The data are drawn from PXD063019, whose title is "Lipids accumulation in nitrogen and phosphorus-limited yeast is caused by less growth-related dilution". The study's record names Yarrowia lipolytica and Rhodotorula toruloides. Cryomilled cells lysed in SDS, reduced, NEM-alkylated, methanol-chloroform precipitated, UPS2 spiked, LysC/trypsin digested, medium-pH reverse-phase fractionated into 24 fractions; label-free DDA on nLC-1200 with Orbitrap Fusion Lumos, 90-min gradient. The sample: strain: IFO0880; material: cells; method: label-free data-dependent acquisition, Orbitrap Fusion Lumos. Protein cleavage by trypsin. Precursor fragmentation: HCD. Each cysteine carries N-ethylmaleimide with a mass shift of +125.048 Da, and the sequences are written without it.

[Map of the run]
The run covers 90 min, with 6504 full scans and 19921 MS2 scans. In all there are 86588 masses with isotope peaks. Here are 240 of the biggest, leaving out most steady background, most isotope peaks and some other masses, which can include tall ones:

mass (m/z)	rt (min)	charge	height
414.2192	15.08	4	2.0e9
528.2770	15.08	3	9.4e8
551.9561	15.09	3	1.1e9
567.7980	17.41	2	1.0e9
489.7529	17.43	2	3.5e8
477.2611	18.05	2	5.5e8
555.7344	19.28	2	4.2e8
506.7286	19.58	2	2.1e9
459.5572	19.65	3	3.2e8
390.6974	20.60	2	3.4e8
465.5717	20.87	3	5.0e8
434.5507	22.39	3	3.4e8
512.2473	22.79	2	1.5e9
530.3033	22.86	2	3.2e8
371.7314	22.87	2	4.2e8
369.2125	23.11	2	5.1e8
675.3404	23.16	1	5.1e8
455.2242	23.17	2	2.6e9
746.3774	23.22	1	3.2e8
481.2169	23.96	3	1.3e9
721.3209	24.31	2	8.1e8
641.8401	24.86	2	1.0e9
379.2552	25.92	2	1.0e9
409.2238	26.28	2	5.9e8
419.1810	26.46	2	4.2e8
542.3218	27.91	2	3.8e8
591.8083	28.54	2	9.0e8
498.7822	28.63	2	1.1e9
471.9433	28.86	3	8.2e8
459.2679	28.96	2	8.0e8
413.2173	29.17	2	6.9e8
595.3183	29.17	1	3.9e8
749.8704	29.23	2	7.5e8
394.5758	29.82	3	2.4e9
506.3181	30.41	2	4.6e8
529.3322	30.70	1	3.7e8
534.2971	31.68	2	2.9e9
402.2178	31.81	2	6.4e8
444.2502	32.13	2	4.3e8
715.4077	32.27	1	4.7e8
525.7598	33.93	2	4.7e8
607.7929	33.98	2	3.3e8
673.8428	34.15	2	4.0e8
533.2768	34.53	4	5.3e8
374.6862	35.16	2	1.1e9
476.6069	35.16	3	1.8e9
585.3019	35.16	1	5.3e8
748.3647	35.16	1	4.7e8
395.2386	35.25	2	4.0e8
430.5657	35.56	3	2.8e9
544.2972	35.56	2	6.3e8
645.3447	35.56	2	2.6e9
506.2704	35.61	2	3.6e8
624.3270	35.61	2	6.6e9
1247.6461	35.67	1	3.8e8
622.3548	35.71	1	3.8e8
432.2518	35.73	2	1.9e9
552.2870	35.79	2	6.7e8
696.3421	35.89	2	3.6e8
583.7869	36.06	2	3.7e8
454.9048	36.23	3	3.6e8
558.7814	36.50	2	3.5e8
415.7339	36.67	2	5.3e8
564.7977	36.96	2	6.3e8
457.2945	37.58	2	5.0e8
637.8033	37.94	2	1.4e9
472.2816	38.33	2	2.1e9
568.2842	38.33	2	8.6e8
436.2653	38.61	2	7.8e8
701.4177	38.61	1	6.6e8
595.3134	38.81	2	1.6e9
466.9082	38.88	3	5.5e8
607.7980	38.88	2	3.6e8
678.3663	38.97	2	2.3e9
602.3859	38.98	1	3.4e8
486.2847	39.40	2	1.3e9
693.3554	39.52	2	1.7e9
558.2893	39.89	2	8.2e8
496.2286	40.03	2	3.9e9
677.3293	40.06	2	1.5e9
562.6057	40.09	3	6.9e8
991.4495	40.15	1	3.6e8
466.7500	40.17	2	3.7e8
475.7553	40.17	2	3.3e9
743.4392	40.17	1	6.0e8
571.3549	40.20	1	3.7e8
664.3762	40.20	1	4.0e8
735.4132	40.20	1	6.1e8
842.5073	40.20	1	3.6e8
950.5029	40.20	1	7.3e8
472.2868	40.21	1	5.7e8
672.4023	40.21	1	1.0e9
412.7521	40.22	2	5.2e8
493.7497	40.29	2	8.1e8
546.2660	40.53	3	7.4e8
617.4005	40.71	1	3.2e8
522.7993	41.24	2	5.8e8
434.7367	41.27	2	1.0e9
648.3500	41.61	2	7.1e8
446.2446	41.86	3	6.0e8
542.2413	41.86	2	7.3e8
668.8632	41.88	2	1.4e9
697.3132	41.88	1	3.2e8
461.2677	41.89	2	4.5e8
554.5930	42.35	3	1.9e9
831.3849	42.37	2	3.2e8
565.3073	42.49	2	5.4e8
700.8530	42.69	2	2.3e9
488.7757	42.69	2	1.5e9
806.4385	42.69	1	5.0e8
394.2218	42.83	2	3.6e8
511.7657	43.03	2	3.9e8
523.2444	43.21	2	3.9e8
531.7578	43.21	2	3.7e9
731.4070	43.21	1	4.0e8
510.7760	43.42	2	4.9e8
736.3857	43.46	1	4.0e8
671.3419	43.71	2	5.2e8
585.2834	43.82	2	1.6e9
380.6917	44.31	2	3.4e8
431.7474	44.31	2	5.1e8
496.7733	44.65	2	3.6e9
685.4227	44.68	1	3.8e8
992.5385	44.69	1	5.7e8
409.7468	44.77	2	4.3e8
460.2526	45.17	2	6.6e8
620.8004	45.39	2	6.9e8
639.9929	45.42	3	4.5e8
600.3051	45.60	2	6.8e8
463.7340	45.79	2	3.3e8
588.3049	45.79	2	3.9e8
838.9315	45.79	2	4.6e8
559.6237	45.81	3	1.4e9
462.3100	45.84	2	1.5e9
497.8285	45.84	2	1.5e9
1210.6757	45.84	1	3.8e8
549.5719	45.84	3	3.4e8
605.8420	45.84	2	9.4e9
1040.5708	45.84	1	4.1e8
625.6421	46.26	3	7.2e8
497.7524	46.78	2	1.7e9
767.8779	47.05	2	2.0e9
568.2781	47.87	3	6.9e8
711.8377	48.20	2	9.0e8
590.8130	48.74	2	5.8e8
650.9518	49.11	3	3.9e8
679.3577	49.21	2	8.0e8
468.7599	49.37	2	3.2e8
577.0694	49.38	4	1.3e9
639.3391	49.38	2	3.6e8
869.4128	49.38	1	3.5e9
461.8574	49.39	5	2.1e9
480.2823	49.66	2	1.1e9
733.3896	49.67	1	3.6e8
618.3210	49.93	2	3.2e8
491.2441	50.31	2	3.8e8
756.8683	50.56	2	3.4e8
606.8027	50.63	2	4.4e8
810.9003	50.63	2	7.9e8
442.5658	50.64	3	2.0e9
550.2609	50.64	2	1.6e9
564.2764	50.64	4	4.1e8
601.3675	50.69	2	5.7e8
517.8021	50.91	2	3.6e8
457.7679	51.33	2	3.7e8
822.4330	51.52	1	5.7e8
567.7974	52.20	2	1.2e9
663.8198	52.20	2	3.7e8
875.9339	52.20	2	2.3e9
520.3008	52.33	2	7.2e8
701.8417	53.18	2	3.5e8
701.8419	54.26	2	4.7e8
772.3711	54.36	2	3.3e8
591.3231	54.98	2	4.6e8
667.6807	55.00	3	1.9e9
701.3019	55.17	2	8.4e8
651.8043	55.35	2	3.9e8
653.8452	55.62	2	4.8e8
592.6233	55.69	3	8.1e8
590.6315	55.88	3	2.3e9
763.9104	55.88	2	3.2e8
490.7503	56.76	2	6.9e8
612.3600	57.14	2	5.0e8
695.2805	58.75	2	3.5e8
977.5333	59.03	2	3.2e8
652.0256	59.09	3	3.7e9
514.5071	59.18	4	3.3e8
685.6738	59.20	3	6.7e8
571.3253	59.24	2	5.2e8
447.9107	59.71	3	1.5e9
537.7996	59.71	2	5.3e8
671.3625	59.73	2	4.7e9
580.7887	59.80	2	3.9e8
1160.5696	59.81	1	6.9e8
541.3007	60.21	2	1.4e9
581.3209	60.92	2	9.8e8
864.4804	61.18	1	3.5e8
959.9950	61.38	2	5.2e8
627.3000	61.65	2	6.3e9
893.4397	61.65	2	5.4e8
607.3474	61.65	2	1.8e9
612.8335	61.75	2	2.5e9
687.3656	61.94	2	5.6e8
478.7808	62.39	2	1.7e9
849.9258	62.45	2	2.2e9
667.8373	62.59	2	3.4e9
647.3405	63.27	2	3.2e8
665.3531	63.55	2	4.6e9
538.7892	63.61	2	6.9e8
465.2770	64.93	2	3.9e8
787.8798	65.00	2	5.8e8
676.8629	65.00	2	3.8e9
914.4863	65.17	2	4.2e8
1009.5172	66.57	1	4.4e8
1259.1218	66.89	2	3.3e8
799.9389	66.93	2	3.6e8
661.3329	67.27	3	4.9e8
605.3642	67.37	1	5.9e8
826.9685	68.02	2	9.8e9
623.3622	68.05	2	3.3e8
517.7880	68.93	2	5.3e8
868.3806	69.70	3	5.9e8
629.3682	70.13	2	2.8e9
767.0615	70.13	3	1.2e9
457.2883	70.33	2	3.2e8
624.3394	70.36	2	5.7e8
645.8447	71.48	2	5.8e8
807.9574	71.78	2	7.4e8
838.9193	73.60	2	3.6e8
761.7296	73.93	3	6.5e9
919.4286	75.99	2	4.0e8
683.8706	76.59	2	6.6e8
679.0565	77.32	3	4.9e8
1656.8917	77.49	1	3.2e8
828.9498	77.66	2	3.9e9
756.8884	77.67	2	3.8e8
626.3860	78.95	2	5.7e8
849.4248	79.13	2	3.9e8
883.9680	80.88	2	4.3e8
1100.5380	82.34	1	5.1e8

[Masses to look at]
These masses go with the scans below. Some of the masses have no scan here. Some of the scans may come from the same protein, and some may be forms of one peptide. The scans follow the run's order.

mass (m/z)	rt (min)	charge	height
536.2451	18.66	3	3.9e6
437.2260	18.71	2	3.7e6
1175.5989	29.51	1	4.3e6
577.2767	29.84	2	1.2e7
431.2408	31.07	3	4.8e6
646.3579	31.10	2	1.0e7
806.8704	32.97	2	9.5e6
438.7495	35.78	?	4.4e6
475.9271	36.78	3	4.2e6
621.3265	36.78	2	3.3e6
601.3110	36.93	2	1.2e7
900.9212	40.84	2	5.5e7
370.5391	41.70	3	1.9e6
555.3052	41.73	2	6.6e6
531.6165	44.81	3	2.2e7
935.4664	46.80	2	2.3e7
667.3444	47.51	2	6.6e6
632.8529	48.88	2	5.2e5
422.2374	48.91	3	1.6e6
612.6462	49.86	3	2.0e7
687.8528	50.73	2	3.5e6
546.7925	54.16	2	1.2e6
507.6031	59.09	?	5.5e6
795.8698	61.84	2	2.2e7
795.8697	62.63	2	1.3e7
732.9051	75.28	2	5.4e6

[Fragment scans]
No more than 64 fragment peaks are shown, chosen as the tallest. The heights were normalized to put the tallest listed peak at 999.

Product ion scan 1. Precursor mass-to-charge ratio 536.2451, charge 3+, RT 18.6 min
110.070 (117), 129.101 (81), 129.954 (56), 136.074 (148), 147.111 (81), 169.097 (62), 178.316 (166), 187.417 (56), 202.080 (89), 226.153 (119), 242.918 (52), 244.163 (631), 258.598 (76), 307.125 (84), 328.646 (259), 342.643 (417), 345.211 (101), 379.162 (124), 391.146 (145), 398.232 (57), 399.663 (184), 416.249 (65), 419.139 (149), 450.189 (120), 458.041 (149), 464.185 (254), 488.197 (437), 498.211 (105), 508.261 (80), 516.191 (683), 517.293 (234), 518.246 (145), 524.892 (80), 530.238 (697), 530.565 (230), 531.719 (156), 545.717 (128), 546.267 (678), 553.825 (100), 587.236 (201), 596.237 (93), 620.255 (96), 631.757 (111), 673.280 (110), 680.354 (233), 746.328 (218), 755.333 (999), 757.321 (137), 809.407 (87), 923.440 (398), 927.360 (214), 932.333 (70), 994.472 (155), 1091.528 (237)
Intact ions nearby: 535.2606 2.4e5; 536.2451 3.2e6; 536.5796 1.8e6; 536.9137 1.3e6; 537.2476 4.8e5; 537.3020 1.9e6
Ion assignments: nothing assigned
Candidate: no peptide assigned

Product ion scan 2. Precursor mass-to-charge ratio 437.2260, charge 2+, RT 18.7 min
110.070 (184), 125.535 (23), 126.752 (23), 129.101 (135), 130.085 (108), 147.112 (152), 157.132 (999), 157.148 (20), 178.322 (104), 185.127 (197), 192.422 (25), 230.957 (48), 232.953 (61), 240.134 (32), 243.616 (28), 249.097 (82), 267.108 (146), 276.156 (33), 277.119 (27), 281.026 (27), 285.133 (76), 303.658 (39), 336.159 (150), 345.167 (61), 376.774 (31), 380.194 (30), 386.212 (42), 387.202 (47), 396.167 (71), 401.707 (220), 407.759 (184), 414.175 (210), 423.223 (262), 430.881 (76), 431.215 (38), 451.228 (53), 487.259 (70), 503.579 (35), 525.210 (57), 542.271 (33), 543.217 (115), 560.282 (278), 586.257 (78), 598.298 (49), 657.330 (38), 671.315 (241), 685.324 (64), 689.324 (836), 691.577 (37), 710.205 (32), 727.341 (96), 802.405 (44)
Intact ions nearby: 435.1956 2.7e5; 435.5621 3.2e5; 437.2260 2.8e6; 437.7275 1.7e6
Ion assignments: y1 +K = 147.11, y2 +E = 276.16, y3 +F = 423.22, y4 +H = 560.28, y5 +E = 689.32, y5++ = 345.17, y6 +I = 802.41, y6++ = 401.71, b2 +AI = 185.13, b4 +EH = 451.23, b5 +F = 598.30, b6 +E = 727.34, y1-H2O = 129.10, y1-NH3 = 130.09, y4-H2O = 542.27, y5-H2O = 671.32, y5-H2O++ = 336.16, a2 = 157.13, int. EH-H2O = 249.10, int. EH = 267.11, int. FE = 277.12, int. HF = 285.13, int. IEH = 380.19, int. EHF-H2O = 396.17, int. EHF = 414.18, int. EHFE = 543.22, imm. H = 110.07
Candidate: AIEHFEK
Est. probability: 0.99
Other possibilities: none found

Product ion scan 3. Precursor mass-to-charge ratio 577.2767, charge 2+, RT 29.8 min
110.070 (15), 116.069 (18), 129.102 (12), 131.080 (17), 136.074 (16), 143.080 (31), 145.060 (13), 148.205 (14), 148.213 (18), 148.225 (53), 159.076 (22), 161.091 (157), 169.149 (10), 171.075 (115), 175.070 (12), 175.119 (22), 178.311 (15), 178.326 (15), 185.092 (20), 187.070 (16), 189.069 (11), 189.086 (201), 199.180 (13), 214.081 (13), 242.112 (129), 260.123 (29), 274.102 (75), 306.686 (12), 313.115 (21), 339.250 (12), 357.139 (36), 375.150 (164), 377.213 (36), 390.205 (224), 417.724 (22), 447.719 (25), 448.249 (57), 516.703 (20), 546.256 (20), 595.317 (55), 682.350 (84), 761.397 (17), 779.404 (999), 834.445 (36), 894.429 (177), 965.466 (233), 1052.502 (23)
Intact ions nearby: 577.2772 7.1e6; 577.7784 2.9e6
Ion assignments: y1 +R = 175.12, y3 +TT = 377.21, y4 +A = 448.25, y5 +F = 595.32, y6 +S = 682.35, y7 +P = 779.40, y7++ = 390.21, y8 +D = 894.43, y8++ = 447.72, y9 +A = 965.47, y10 +S = 1052.50, b2 +TS = 189.09, b3 +A = 260.12, b4 +D = 375.15, y7-H2O = 761.40, b2-H2O = 171.08, b3-H2O = 242.11, b4-H2O = 357.14, a2 = 161.09, int. SA-CO = 131.08, int. SA = 159.08, int. PS = 185.09, int. AD = 187.07, int. SAD = 274.10
Candidate: TSADPSFATTR
Est. probability: 0.99
Other possibilities: none found

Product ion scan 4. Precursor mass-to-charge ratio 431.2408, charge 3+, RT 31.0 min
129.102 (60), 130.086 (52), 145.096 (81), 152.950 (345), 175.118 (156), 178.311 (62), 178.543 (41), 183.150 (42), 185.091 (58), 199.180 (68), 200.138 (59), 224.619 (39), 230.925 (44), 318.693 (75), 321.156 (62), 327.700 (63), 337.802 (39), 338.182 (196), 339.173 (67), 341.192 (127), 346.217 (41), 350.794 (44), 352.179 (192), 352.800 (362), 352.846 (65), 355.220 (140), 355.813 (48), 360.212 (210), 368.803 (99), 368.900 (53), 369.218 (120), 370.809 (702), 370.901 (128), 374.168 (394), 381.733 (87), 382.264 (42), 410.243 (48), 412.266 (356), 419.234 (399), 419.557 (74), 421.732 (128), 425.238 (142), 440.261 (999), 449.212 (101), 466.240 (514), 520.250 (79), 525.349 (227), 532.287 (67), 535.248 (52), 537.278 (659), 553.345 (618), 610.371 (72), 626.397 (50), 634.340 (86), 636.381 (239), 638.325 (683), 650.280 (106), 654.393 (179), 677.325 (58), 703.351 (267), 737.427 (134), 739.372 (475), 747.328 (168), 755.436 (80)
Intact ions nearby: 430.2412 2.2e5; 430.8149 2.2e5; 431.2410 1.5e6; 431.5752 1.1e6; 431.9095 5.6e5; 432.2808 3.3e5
Ion assignments: y1 +R = 175.12, y2 +Y = 338.18, y3 +Q = 466.24, y4 +A = 537.28, y5 +T = 638.33, y6 +T = 739.37, b3 +RPS = 341.19, b4 +V = 440.26, b5 +L = 553.35, b6 +T = 654.39, b6++ = 327.70, b7 +T = 755.44, y2-NH3 = 321.16, y3-NH3 = 449.21, y4-NH3 = 520.25, b6-H2O = 636.38, b6-H2O++ = 318.69, b7-H2O = 737.43, b7-H2O++ = 369.22, a4 = 412.27, a5 = 525.35, a6 = 626.40, prec-H2O+++ = 425.24, int. PS = 185.09
Candidate: RPSVLTTAQYR
Est. probability: 0.99
Other possibilities: none found

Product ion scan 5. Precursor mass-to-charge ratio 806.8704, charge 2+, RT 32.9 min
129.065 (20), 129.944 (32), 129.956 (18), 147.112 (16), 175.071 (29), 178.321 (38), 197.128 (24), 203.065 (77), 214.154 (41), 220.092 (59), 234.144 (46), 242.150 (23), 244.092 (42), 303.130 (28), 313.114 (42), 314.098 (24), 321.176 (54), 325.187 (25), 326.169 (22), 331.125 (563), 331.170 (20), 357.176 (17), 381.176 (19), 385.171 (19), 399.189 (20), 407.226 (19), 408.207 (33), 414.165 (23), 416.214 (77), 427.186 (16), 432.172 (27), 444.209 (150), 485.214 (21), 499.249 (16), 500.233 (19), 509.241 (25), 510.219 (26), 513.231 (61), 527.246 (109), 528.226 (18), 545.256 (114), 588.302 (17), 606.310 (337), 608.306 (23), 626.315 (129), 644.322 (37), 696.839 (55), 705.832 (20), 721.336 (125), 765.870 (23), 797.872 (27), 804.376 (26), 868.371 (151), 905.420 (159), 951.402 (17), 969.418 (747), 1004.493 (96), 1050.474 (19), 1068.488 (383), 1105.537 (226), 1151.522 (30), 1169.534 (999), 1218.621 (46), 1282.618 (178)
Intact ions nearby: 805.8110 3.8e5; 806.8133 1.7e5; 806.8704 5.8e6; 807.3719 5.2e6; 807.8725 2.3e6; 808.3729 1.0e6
Ion assignments: y1 +K = 147.11, y2 +S = 234.14, y3 +S = 321.18, y4 +S = 408.21, y6 +PT = 606.31, y7 +D = 721.34, y8 +M(ox) = 868.37, y9 +T = 969.42, y9++ = 485.21, y10 +V = 1068.49, y11 +T = 1169.53, y12 +I = 1282.62, b2 +SD = 203.07, b3 +Q = 331.13, b4 +I = 444.21, b5 +T = 545.26, b6 +V = 644.32, y6-H2O = 588.30, y8-CH4SO = 804.38, y9-CH4SO = 905.42, y9-H2O = 951.40, y10-CH4SO = 1004.49, y10-H2O = 1050.47, y11-CH4SO = 1105.54, y11-H2O = 1151.52, y12-CH4SO = 1218.62, y13-H2O++ = 696.84, b3-H2O = 313.11, b3-NH3 = 314.10, b4-NH3 = 427.19, b5-H2O = 527.25, b5-NH3 = 528.23, b6-H2O = 626.32, a2 = 175.07, a3 = 303.13, a4 = 416.21, prec-H2O++ = 797.87, int. QI-CO = 214.15, int. QI = 242.15, int. DQ = 244.09, int. DQI = 357.18
Candidate: SDQITVTM(ox)DPTSSSK
Est. probability: 0.99
Other possibilities: none found

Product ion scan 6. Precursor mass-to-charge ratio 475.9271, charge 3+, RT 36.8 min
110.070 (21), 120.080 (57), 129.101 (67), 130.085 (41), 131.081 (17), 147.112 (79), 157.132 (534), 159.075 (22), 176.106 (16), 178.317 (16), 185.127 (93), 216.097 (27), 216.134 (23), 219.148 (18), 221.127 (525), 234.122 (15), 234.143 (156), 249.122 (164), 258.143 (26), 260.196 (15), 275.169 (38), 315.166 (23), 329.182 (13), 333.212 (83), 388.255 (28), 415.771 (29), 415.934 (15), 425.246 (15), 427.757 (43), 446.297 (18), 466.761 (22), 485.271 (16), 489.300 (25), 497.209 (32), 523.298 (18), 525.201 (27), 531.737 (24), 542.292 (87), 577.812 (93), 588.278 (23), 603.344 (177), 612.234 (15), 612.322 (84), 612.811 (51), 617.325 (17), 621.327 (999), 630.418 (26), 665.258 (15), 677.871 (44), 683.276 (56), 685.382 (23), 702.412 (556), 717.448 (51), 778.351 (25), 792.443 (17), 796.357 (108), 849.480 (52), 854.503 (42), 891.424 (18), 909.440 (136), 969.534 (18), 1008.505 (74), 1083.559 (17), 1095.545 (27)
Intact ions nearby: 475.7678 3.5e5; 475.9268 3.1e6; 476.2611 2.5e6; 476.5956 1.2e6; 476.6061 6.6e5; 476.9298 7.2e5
Ion assignments: y1 +K = 147.11, y2 +S = 234.14, y3 +V = 333.21, y4 +I = 446.30, y6 +AL = 630.42, y7 +S = 717.45, y8 +H = 854.50, y8++ = 427.76, y9 +D = 969.53, y9++ = 485.27, y10++ +N = 542.29, y11++ +A = 577.81, y12++ +S = 621.33, y13++ +I = 677.87, b2 +AI = 185.13, b8 = 796.36, y1-H2O = 129.10, y1-NH3 = 130.09, y2-H2O = 216.13, y12-H2O++ = 612.32, y12-NH3++ = 612.81, b8-H2O = 778.35, a2 = 157.13, int. SA-CO = 131.08, int. SA = 159.08, imm. H = 110.07
Candidate: AISANDHSALIVSK
Est. probability: 0.98
Other possibilities: none found

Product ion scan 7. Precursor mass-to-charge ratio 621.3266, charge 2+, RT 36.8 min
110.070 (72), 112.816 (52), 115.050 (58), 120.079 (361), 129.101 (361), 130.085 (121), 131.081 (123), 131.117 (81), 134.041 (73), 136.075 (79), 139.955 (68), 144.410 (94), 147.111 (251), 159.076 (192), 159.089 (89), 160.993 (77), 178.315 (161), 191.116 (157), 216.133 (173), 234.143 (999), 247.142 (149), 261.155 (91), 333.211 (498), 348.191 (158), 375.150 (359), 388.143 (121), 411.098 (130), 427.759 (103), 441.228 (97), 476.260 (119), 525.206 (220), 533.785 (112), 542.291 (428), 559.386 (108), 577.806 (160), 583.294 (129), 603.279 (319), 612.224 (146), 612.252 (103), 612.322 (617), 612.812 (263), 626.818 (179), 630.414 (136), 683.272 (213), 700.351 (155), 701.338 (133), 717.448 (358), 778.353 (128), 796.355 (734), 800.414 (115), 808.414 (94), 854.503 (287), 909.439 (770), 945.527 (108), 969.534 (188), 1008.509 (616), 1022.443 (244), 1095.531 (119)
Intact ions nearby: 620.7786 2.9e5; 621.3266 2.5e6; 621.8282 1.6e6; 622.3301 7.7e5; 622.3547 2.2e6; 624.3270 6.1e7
Relative to scan 6, the neutral mass is about 184.12 Da lighter. The two peak together, so the shorter may have broken off the longer in the ion source. Shared peaks include that scan's y3, y6, y7, y8, y8++, y9, y10++ and y11++.
Ion assignments: y1 +K = 147.11, y2 +S = 234.14, y3 +V = 333.21, y5 +LI = 559.39, y6 +A = 630.41, y7 +S = 717.45, y8 +H = 854.50, y8++ = 427.76, y9 +D = 969.53, y10++ +N = 542.29, y11++ +A = 577.81, b2 +SA = 159.08, b4 +ND = 388.14, b5 +H = 525.21, b7 +SA = 683.27, b8 +L = 796.36, b9 +I = 909.44, b10 +V = 1008.51, b11 +S = 1095.53, y1-H2O = 129.10, y1-NH3 = 130.09, y2-H2O = 216.13, y9-H2O++ = 476.26, y10-NH3++ = 533.79, b8-H2O = 778.35, a2 = 131.08, prec-H2O++ = 612.32, prec-NH3++ = 612.81, imm. H = 110.07
Candidate: SANDHSALIVSK
Est. probability: 0.99
Other possibilities: none found

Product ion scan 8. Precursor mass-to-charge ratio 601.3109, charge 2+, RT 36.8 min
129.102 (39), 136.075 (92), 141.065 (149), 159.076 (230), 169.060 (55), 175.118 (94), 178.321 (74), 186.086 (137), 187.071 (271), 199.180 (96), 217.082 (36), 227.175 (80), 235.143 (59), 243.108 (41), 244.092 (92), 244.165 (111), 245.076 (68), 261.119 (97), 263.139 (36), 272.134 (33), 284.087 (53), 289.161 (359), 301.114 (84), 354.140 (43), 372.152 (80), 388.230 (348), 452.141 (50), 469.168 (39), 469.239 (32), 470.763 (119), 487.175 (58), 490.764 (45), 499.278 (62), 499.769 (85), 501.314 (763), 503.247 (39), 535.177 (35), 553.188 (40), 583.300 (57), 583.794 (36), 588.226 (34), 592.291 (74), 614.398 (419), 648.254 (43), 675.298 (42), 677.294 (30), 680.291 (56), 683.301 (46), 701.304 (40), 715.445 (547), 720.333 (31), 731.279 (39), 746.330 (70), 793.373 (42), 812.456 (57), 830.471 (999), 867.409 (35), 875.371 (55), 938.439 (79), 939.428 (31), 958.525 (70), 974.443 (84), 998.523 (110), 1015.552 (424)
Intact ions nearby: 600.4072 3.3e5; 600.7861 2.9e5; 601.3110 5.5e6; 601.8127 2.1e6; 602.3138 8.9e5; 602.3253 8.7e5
Ion assignments: y1 +R = 175.12, y2 +N = 289.16, y3 +V = 388.23, y4 +L = 501.31, y5 +I = 614.40, y6 +T = 715.45, y7 +D = 830.47, y8 +Q = 958.53, y9 +G = 1015.55, b2 +GE = 187.07, b3 +G = 244.09, b4 +Q = 372.15, b5 +D = 487.18, b6 +T = 588.23, b7 +I = 701.30, y2-NH3 = 272.13, y7-H2O = 812.46, y8-H2O++ = 470.76, y9-NH3 = 998.52, y9-H2O++ = 499.28, y9-NH3++ = 499.77, b2-H2O = 169.06, b4-H2O = 354.14, b5-H2O = 469.17, b7-H2O = 683.30, a2 = 159.08, int. GQ = 186.09, int. IL-CO = 199.18, int. DT = 217.08, int. IL = 227.18, int. GQD = 301.11
Candidate: GEGQDTILVNR
Est. probability: 0.99
Other possibilities: none found

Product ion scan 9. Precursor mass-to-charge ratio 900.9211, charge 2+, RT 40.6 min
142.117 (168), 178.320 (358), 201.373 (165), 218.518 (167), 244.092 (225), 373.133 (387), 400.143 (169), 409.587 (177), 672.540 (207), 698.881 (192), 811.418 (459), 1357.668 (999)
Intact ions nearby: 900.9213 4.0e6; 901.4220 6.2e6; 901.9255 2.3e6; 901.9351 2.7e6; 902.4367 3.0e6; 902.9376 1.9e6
Ion assignments: y7 = 811.42, y12 = 1357.67, b2 +DQ = 244.09, b3 +E = 373.13
Candidate: DQEAPNSFTPVNQPEK
Est. probability: 0.90
Other possibilities: none found

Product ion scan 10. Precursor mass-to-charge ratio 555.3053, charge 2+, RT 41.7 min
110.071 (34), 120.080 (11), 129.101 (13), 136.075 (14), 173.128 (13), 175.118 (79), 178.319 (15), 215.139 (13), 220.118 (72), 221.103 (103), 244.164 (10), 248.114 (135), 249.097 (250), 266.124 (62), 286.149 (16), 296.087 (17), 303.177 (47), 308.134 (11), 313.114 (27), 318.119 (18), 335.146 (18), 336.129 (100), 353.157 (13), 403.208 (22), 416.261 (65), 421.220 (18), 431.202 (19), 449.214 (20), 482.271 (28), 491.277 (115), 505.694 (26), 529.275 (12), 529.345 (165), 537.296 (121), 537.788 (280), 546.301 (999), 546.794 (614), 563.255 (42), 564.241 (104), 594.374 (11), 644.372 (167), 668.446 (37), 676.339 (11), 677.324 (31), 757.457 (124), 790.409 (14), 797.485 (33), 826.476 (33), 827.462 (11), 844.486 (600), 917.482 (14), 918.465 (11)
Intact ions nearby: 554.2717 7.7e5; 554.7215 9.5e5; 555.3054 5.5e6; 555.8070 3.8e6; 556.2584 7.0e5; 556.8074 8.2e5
Ion assignments: y1 +R = 175.12, y2 +Q = 303.18, y3 +L = 416.26, y4 +L = 529.35, y5 +D = 644.37, y6 +L = 757.46, y7 +S = 844.49, y8++ +H = 491.28, b2 +QH = 266.12, b3 +S = 353.16, y2-NH3 = 286.15, y7-H2O = 826.48, y7-NH3 = 827.46, y8-H2O++ = 482.27, b2-H2O = 248.11, b2-NH3 = 249.10, b3-H2O = 335.15, b3-NH3 = 336.13, b4-NH3 = 449.21, b5-H2O = 563.26, b5-NH3 = 564.24, b6-H2O = 676.34, b6-NH3 = 677.32, b7-NH3 = 790.41, b8-H2O = 917.48, b8-NH3 = 918.47, prec-H2O++ = 546.30, prec-NH3++ = 546.79, imm. H = 110.07
Candidate: QHSLDLLQR
Est. probability: 0.99
Other possibilities: none found

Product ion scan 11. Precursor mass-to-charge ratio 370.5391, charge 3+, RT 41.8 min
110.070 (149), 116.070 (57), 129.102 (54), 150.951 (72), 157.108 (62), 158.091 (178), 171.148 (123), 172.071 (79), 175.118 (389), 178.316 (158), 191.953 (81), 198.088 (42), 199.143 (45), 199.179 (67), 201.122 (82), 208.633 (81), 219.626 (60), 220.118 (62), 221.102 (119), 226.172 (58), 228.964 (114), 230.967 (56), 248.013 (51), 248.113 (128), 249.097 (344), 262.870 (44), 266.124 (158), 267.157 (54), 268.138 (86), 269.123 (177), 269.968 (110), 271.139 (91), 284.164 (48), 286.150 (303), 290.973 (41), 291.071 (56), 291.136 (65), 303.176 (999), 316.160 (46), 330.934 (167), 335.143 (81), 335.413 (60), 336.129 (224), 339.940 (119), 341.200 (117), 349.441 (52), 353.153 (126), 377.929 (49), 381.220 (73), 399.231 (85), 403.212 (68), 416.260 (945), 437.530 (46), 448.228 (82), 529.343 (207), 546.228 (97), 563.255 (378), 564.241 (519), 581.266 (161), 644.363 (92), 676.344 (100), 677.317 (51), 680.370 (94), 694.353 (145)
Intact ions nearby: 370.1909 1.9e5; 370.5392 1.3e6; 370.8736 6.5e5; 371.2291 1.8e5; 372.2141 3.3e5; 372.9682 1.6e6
The same neutral mass as scan 10, at another charge and at about the same time. The peaks in common include scan 10's b2, b3, y1, y2, y3, y4 and y5.
Ion assignments: y1 +R = 175.12, y2 +Q = 303.18, y3 +L = 416.26, y3++ = 208.63, y4 +L = 529.34, y5 +D = 644.36, b2 +QH = 266.12, b3 +S = 353.15, b5 +LD = 581.27, b5++ = 291.14, b6 +L = 694.35, y1-H2O = 157.11, y1-NH3 = 158.09, y2-NH3 = 286.15, y3-NH3 = 399.23, b2-H2O = 248.11, b2-NH3 = 249.10, b3-H2O = 335.14, b3-NH3 = 336.13, b4-H2O = 448.23, b5-H2O = 563.26, b5-NH3 = 564.24, b6-H2O = 676.34, b6-NH3 = 677.32, int. SL = 201.12, imm. H = 110.07
Candidate: QHSLDLLQR
Est. probability: 0.99
Other possibilities: none found

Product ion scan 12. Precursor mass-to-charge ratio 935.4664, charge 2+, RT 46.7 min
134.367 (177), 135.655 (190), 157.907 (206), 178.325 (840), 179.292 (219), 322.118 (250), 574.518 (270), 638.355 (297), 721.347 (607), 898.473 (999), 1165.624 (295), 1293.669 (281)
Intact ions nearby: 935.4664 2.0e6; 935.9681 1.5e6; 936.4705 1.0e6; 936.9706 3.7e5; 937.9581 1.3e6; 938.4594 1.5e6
Ion assignments: b9 = 898.47, b12 +PAV = 1165.62, b13 +Q = 1293.67, b13-H2O++ = 638.36
Candidate: RVAENGSALPAVQEEAASA
Est. probability: 0.60
Other possibilities: none of these, 0.40

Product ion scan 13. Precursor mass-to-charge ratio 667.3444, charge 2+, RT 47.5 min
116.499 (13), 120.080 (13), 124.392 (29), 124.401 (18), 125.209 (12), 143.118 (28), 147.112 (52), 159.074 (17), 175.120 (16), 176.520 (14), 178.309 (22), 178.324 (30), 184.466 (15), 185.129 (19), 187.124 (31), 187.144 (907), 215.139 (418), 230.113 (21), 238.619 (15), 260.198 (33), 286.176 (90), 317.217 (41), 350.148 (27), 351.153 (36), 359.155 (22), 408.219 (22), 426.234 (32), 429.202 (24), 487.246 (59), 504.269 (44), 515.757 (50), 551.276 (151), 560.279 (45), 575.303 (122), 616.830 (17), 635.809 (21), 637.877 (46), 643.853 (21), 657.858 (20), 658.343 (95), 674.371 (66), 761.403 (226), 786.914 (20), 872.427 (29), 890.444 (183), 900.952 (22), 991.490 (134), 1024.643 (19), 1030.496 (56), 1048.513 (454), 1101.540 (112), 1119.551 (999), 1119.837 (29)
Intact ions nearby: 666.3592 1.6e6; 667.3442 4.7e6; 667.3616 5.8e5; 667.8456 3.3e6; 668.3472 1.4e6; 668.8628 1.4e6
Ion assignments: y1 +K = 147.11, y2 +I = 260.20, y4 +DE = 504.27, y5 +A = 575.30, y6 +V = 674.37, y7 +S = 761.40, y8 +E = 890.44, y9 +T = 991.49, y10 +G = 1048.51, y11 +A = 1119.55, y11++ = 560.28, b2 +TL = 215.14, b3 +A = 286.18, y8-H2O = 872.43, y10-H2O = 1030.50, y10-H2O++ = 515.76, y11-H2O = 1101.54, y11-H2O++ = 551.28, b5-H2O = 426.23, a2 = 187.14, prec-H2O++ = 658.34, int. GT = 159.07, int. LA = 185.13, int. AGT = 230.11, int. AGTE = 359.16
Candidate: TLAGTESVADEIK
Est. probability: 0.99
Other possibilities: none found

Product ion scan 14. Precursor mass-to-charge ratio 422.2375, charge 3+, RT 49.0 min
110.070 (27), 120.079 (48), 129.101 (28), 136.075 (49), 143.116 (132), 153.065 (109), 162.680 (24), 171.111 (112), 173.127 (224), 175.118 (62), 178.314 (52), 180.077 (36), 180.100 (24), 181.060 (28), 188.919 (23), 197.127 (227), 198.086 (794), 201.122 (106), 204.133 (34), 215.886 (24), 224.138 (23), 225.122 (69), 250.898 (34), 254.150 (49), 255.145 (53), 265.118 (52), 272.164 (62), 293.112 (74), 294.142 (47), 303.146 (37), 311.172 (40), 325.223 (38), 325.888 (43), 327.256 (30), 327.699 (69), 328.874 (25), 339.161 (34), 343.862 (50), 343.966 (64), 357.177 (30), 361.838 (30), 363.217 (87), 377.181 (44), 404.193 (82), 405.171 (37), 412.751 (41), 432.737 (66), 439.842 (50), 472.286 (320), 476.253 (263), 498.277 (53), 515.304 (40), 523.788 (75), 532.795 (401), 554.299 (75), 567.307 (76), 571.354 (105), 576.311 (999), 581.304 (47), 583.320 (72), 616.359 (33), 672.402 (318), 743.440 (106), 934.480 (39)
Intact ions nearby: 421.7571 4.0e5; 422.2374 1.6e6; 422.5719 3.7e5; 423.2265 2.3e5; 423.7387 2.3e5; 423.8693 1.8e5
Ion assignments: y1 +R = 175.12, y4 +PSR = 515.30, y7++ +TFT = 432.74, y8++ +S = 476.25, y9++ +L = 532.80, y10++ +S = 576.31, b2 +IS = 201.12, b9 = 934.48, y4-NH3 = 498.28, y9-H2O++ = 523.79, y10-H2O++ = 567.31, a2 = 173.13, imm. F = 120.08
Candidate: ISLSTFTPSRR
Est. probability: 0.98
Other possibilities: none found

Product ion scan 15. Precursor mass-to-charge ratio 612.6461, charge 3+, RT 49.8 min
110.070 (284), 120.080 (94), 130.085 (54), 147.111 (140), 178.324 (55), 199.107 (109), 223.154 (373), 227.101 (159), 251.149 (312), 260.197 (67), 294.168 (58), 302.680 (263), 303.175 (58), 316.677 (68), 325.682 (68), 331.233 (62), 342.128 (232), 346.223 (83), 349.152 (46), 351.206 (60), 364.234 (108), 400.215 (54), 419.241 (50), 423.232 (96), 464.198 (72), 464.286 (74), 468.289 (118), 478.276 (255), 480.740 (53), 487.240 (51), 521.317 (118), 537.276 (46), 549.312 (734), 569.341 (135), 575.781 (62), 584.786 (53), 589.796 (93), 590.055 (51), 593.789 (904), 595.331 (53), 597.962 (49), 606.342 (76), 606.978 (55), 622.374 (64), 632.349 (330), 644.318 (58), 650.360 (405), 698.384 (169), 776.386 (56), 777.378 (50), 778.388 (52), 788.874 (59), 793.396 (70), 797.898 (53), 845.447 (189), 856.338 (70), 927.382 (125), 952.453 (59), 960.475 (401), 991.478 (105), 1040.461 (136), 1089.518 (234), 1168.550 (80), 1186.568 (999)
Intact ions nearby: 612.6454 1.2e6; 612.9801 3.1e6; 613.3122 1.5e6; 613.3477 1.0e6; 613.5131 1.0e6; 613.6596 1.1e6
Ion assignments: y1 +K = 147.11, y2 +I = 260.20, y3 +A = 331.23, y4 +H = 468.29, y5 +T = 569.34, y6 +E = 698.38, y7 +F = 845.45, y7++ = 423.23, y8 +D = 960.48, y8++ = 480.74, y9 +E = 1089.52, y10 +P = 1186.57, y10++ = 593.79, y11++ +T = 644.32, y14++ +LNA = 793.40, b2 +HI = 251.15, b3 +L = 364.23, b4 +N = 478.28, b5 +A = 549.31, b6 +T = 650.36, b6++ = 325.68, b9 +PED = 991.48, b14++ = 788.87, y1-NH3 = 130.09, y10-H2O = 1168.55, y10-H2O++ = 584.79, b3-H2O = 346.22, b6-H2O = 632.35, b6-H2O++ = 316.68, b9-H2O++ = 487.24, a2 = 223.15, a5 = 521.32, prec-NH3+++ = 606.98, int. TP = 199.11, int. PE = 227.10, int. PED = 342.13, int. LNAT = 400.22, imm. H = 110.07, imm. F = 120.08
Candidate: HILNATPEDFETHAIK
Est. probability: 0.99
Other possibilities: none found

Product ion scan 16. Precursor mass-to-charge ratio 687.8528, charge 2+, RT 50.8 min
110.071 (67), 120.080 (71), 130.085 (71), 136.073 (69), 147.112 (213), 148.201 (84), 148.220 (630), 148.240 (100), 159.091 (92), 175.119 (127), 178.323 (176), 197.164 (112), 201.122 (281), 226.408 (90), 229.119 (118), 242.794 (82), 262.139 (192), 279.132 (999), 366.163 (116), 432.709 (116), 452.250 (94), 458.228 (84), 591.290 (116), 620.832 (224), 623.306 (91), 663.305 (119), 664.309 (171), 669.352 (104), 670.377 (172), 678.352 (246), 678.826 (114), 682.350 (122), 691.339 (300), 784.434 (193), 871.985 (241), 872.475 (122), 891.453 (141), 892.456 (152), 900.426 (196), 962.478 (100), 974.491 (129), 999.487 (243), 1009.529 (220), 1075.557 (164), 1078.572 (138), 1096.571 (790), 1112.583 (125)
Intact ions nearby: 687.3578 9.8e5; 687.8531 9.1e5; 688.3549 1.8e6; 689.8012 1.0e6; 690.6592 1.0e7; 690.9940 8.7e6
Ion assignments: y2 +PY = 279.13, y3 +S = 366.16, y8 = 974.49, y9 +T = 1075.56, b2 +DL = 229.12, b6 = 670.38, b7 +N = 784.43, b9 +PQ = 1009.53, b10 +S = 1096.57, b10-H2O = 1078.57, a2 = 201.12, imm. Y = 136.07
Candidate: DLATLRNPQSPY
Est. probability: 0.99
Other possibilities: none found

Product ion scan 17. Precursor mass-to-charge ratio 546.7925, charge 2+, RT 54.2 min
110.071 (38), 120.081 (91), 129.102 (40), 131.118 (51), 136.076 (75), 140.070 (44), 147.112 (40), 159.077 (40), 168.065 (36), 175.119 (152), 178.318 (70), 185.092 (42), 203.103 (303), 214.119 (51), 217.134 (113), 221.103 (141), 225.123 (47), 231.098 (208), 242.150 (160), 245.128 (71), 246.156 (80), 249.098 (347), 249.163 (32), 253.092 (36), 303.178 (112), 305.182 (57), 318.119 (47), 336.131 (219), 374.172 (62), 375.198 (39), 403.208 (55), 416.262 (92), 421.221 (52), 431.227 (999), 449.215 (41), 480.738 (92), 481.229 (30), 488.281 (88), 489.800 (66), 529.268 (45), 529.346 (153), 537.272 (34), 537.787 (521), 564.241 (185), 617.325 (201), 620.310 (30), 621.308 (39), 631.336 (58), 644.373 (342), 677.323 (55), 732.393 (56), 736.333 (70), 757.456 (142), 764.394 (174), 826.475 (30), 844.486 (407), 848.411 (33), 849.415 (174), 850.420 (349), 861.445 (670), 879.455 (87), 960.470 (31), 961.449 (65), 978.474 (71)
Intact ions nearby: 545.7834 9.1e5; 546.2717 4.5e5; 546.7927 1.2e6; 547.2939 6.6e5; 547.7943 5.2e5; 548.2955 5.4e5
Against scan 11, this peptide measures about 17.03 Da lighter. Shared peaks include that scan's y1, y2, y3, y4 and y5. Shifted by that mass: scan 11's b2 to 249.10, b3 to 336.13, b5 to 564.24, b6 to 677.32.
Ion assignments: y1 +R = 175.12, y2 +Q = 303.18, y3 +L = 416.26, y4 +L = 529.35, y5 +D = 644.37, y6 +L = 757.46, y7 +S = 844.49, b2 +(pyro)-QH = 249.10, b3 +S = 336.13, b4 +L = 449.22, b5 +D = 564.24, b6 +L = 677.32, y7-H2O = 826.48, b3-H2O = 318.12, a2 = 221.10, a4 = 421.22, prec-H2O++ = 537.79, imm. H = 110.07
Candidate: (pyro)-QHSLDLLQR
Est. probability: 0.99
Other possibilities: none found

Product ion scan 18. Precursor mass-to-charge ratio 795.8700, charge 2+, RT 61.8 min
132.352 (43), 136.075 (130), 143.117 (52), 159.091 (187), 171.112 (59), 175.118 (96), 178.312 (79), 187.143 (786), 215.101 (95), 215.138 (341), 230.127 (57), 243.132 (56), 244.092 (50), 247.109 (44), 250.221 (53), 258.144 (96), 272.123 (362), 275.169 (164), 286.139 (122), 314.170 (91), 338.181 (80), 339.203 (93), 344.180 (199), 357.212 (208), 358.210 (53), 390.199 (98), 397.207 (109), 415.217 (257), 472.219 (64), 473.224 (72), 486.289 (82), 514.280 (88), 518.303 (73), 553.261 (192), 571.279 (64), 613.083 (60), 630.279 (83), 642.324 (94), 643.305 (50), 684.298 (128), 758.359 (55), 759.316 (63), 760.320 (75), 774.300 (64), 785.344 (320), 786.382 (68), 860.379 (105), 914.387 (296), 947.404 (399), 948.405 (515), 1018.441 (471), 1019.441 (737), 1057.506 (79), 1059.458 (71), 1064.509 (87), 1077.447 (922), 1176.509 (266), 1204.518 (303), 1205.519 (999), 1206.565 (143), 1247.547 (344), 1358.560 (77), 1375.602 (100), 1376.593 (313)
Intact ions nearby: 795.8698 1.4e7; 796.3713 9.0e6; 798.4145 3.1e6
Ion assignments: y2 +QK = 275.17, y3 +D = 390.20, y4 +Y = 553.26, y5 +M = 684.30, y6 +T = 785.34, y7 +E = 914.39, y8 +Y = 1077.45, y9 +V = 1176.51, y10 +A = 1247.55, y11 +E = 1376.59, b2 +TL = 215.14, b3 +E = 344.18, b4 +A = 415.22, b5 +V = 514.28, y2-NH3 = 258.14, b4-H2O = 397.21, a2 = 187.14, a5 = 486.29, int. AV-CO = 143.12, int. AV = 171.11, int. LE = 243.13, int. DQ = 244.09, int. LEA = 314.17, imm. Y = 136.08
Candidate: TLEAVYETMYDQK
Est. probability: 0.99
Other possibilities: none found

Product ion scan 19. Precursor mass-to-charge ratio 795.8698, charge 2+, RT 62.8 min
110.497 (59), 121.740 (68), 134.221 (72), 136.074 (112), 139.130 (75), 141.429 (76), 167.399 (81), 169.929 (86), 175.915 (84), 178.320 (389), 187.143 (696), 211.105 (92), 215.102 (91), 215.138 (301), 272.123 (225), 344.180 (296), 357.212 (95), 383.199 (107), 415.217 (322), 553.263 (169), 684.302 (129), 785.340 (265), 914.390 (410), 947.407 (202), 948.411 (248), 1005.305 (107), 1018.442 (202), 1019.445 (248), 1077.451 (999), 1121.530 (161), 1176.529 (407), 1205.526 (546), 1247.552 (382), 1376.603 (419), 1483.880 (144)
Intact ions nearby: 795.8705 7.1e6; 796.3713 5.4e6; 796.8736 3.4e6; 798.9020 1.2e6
Same precursor as scan 18. Shared peaks include scan 18's y4, y5, y6, y7, y8, y9, y10 and y11.
Ion assignments: y4 = 553.26, y5 +M = 684.30, y6 +T = 785.34, y7 +E = 914.39, y8 +Y = 1077.45, y9 +V = 1176.53, y10 +A = 1247.55, y11 +E = 1376.60, b2 +TL = 215.14, b3 +E = 344.18, b4 +A = 415.22, a2 = 187.14, imm. Y = 136.07
Candidate: TLEAVYETMYDQK
Est. probability: 0.99
Other possibilities: none found

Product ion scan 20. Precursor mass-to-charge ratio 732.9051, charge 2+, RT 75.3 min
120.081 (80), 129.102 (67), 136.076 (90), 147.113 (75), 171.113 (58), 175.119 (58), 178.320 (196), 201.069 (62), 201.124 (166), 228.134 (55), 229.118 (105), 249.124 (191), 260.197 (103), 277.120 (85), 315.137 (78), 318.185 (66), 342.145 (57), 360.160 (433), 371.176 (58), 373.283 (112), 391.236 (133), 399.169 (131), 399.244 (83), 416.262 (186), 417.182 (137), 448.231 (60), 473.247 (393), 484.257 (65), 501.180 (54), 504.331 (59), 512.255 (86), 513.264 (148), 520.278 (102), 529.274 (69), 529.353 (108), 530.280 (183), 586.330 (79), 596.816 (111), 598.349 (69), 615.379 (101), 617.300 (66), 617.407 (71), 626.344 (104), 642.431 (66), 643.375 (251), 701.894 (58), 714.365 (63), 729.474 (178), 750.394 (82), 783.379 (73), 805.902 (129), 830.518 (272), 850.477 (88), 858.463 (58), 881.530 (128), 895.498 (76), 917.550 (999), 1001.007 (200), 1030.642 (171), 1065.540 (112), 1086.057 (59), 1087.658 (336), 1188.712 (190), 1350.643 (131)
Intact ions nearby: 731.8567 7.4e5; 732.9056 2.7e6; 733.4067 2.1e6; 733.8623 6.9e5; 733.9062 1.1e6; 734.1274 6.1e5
Ion assignments: y1 +R = 175.12, y3 +LQ = 416.26, y4 +I = 529.35, y5 +L = 642.43, y6 +S = 729.47, y7 +T = 830.52, y8 +S = 917.55, y9 +L = 1030.64, y10 +G = 1087.66, y11 +T = 1188.71, b2 +EF = 277.12, y3-NH3 = 399.24, y11-NH3++ = 586.33, b3-H2O = 360.16, b4-H2O = 417.18, b6-H2O = 617.30, a2 = 249.12, int. GL = 171.11, int. LS = 201.12, imm. F = 120.08
Candidate: EFTGLSTSLILQR
Est. probability: 0.99
Other possibilities: none found

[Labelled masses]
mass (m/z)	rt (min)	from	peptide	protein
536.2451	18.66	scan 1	unknown	-
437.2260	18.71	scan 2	AIEHFEK	RHTO0S09e03862g1_1 (A0A061B4J3)
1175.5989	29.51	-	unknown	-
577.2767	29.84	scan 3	TSADPSFATTR	RHTO0S09e03862g1_1 (A0A061B4J3)
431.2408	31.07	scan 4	RPSVLTTAQYR	SURF1-like protein (A0A061B708)
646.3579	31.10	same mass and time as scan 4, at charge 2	RPSVLTTAQYR	SURF1-like protein (A0A061B708)
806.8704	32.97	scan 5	SDQITVTM(ox)DPTSSSK	BY PROTMAP: gi|472586906|gb|EMS24405.1| survival factor 1 [Rhodosporidium toruloides NP11] gi|647394915|emb|CDR36150.1| RHTO0S01e15368g1_1 [Rhodosporidium toruloides] (A0A0K3C8N7)
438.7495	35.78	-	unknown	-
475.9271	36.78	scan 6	AISANDHSALIVSK	BY PROTMAP: gi|647394802|emb|CDR36036.1| RHTO0S01e12772g1_1 [Rhodosporidium toruloides] (A0A0K3C6M6)
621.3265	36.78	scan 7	SANDHSALIVSK	BY PROTMAP: gi|647394802|emb|CDR36036.1| RHTO0S01e12772g1_1 [Rhodosporidium toruloides] (A0A0K3C6M6)
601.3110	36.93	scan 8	GEGQDTILVNR	SURF1-like protein (A0A061B708)
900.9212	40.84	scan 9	DQEAPNSFTPVNQPEK	SURF1-like protein (A0A061B708)
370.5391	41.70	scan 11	QHSLDLLQR	BY PROTMAP: gi|647394802|emb|CDR36036.1| RHTO0S01e12772g1_1 [Rhodosporidium toruloides] (A0A0K3C6M6)
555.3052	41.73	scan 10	QHSLDLLQR	BY PROTMAP: gi|647394802|emb|CDR36036.1| RHTO0S01e12772g1_1 [Rhodosporidium toruloides] (A0A0K3C6M6)
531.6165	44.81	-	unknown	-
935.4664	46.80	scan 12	RVAENGSALPAVQEEAASA (uncertain)	Endoribonuclease YSH1 (A0A0K3CD56), if the peptide is right
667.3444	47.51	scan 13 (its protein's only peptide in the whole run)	TLAGTESVADEIK	BY PROTMAP: gi|342319950|gb|EGU11895.1| Major Facilitator Superfamily protein [Rhodotorula glutinis ATCC 204091] (A0A0K3C9N6) (rests on one peptide)
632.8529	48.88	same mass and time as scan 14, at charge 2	ISLSTFTPSRR	L-ornithine N(5)-monooxygenase [NAD(P)H] (A0A0K3CPW6)
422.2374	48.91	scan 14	ISLSTFTPSRR	L-ornithine N(5)-monooxygenase [NAD(P)H] (A0A0K3CPW6)
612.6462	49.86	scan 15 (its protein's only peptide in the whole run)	HILNATPEDFETHAIK	Thioredoxin (A0A511KIE5) (rests on one peptide)
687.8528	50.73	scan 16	DLATLRNPQSPY	L-ornithine N(5)-monooxygenase [NAD(P)H] (A0A0K3CPW6)
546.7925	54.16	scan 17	(pyro)-QHSLDLLQR	BY PROTMAP: gi|647394802|emb|CDR36036.1| RHTO0S01e12772g1_1 [Rhodosporidium toruloides] (A0A0K3C6M6)
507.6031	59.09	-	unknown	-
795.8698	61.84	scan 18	TLEAVYETMYDQK	L-ornithine N(5)-monooxygenase [NAD(P)H] (A0A0K3CPW6)
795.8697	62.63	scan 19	TLEAVYETMYDQK	L-ornithine N(5)-monooxygenase [NAD(P)H] (A0A0K3CPW6)
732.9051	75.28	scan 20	EFTGLSTSLILQR	Endoribonuclease YSH1 (A0A0K3CD56)

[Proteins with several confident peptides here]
- Scans 2 and 3: 2 peptides of RHTO0S09e03862g1_1 (FGENESH: predicted gene_11.186, A0A061B4J3). These scans cover residues 175-181 and 224-234 of its 289 residues.
- Scans 4, 8 and 9: 3 peptides of SURF1-like protein (RHTO0S_08e04104g, A0A061B708). These scans cover residues 162-172, 202-217 and 296-306 of its 309 residues.
- Scans 6, 7, 10, 11 and 17: 3 peptides of BY PROTMAP: gi|647394802|emb|CDR36036.1| RHTO0S01e12772g1_1 [Rhodosporidium toruloides] (FGENESH: predicted gene_2.339, A0A0K3C6M6). These scans cover residues 27-35 and 793-806 of its 993 residues.
- Scans 14, 16, 18 and 19: 3 peptides of L-ornithine N(5)-monooxygenase [NAD(P)H] (FGENESH: predicted gene_15.170, A0A0K3CPW6). These scans cover residues 108-119, 137-147 and 361-373 of its 635 residues.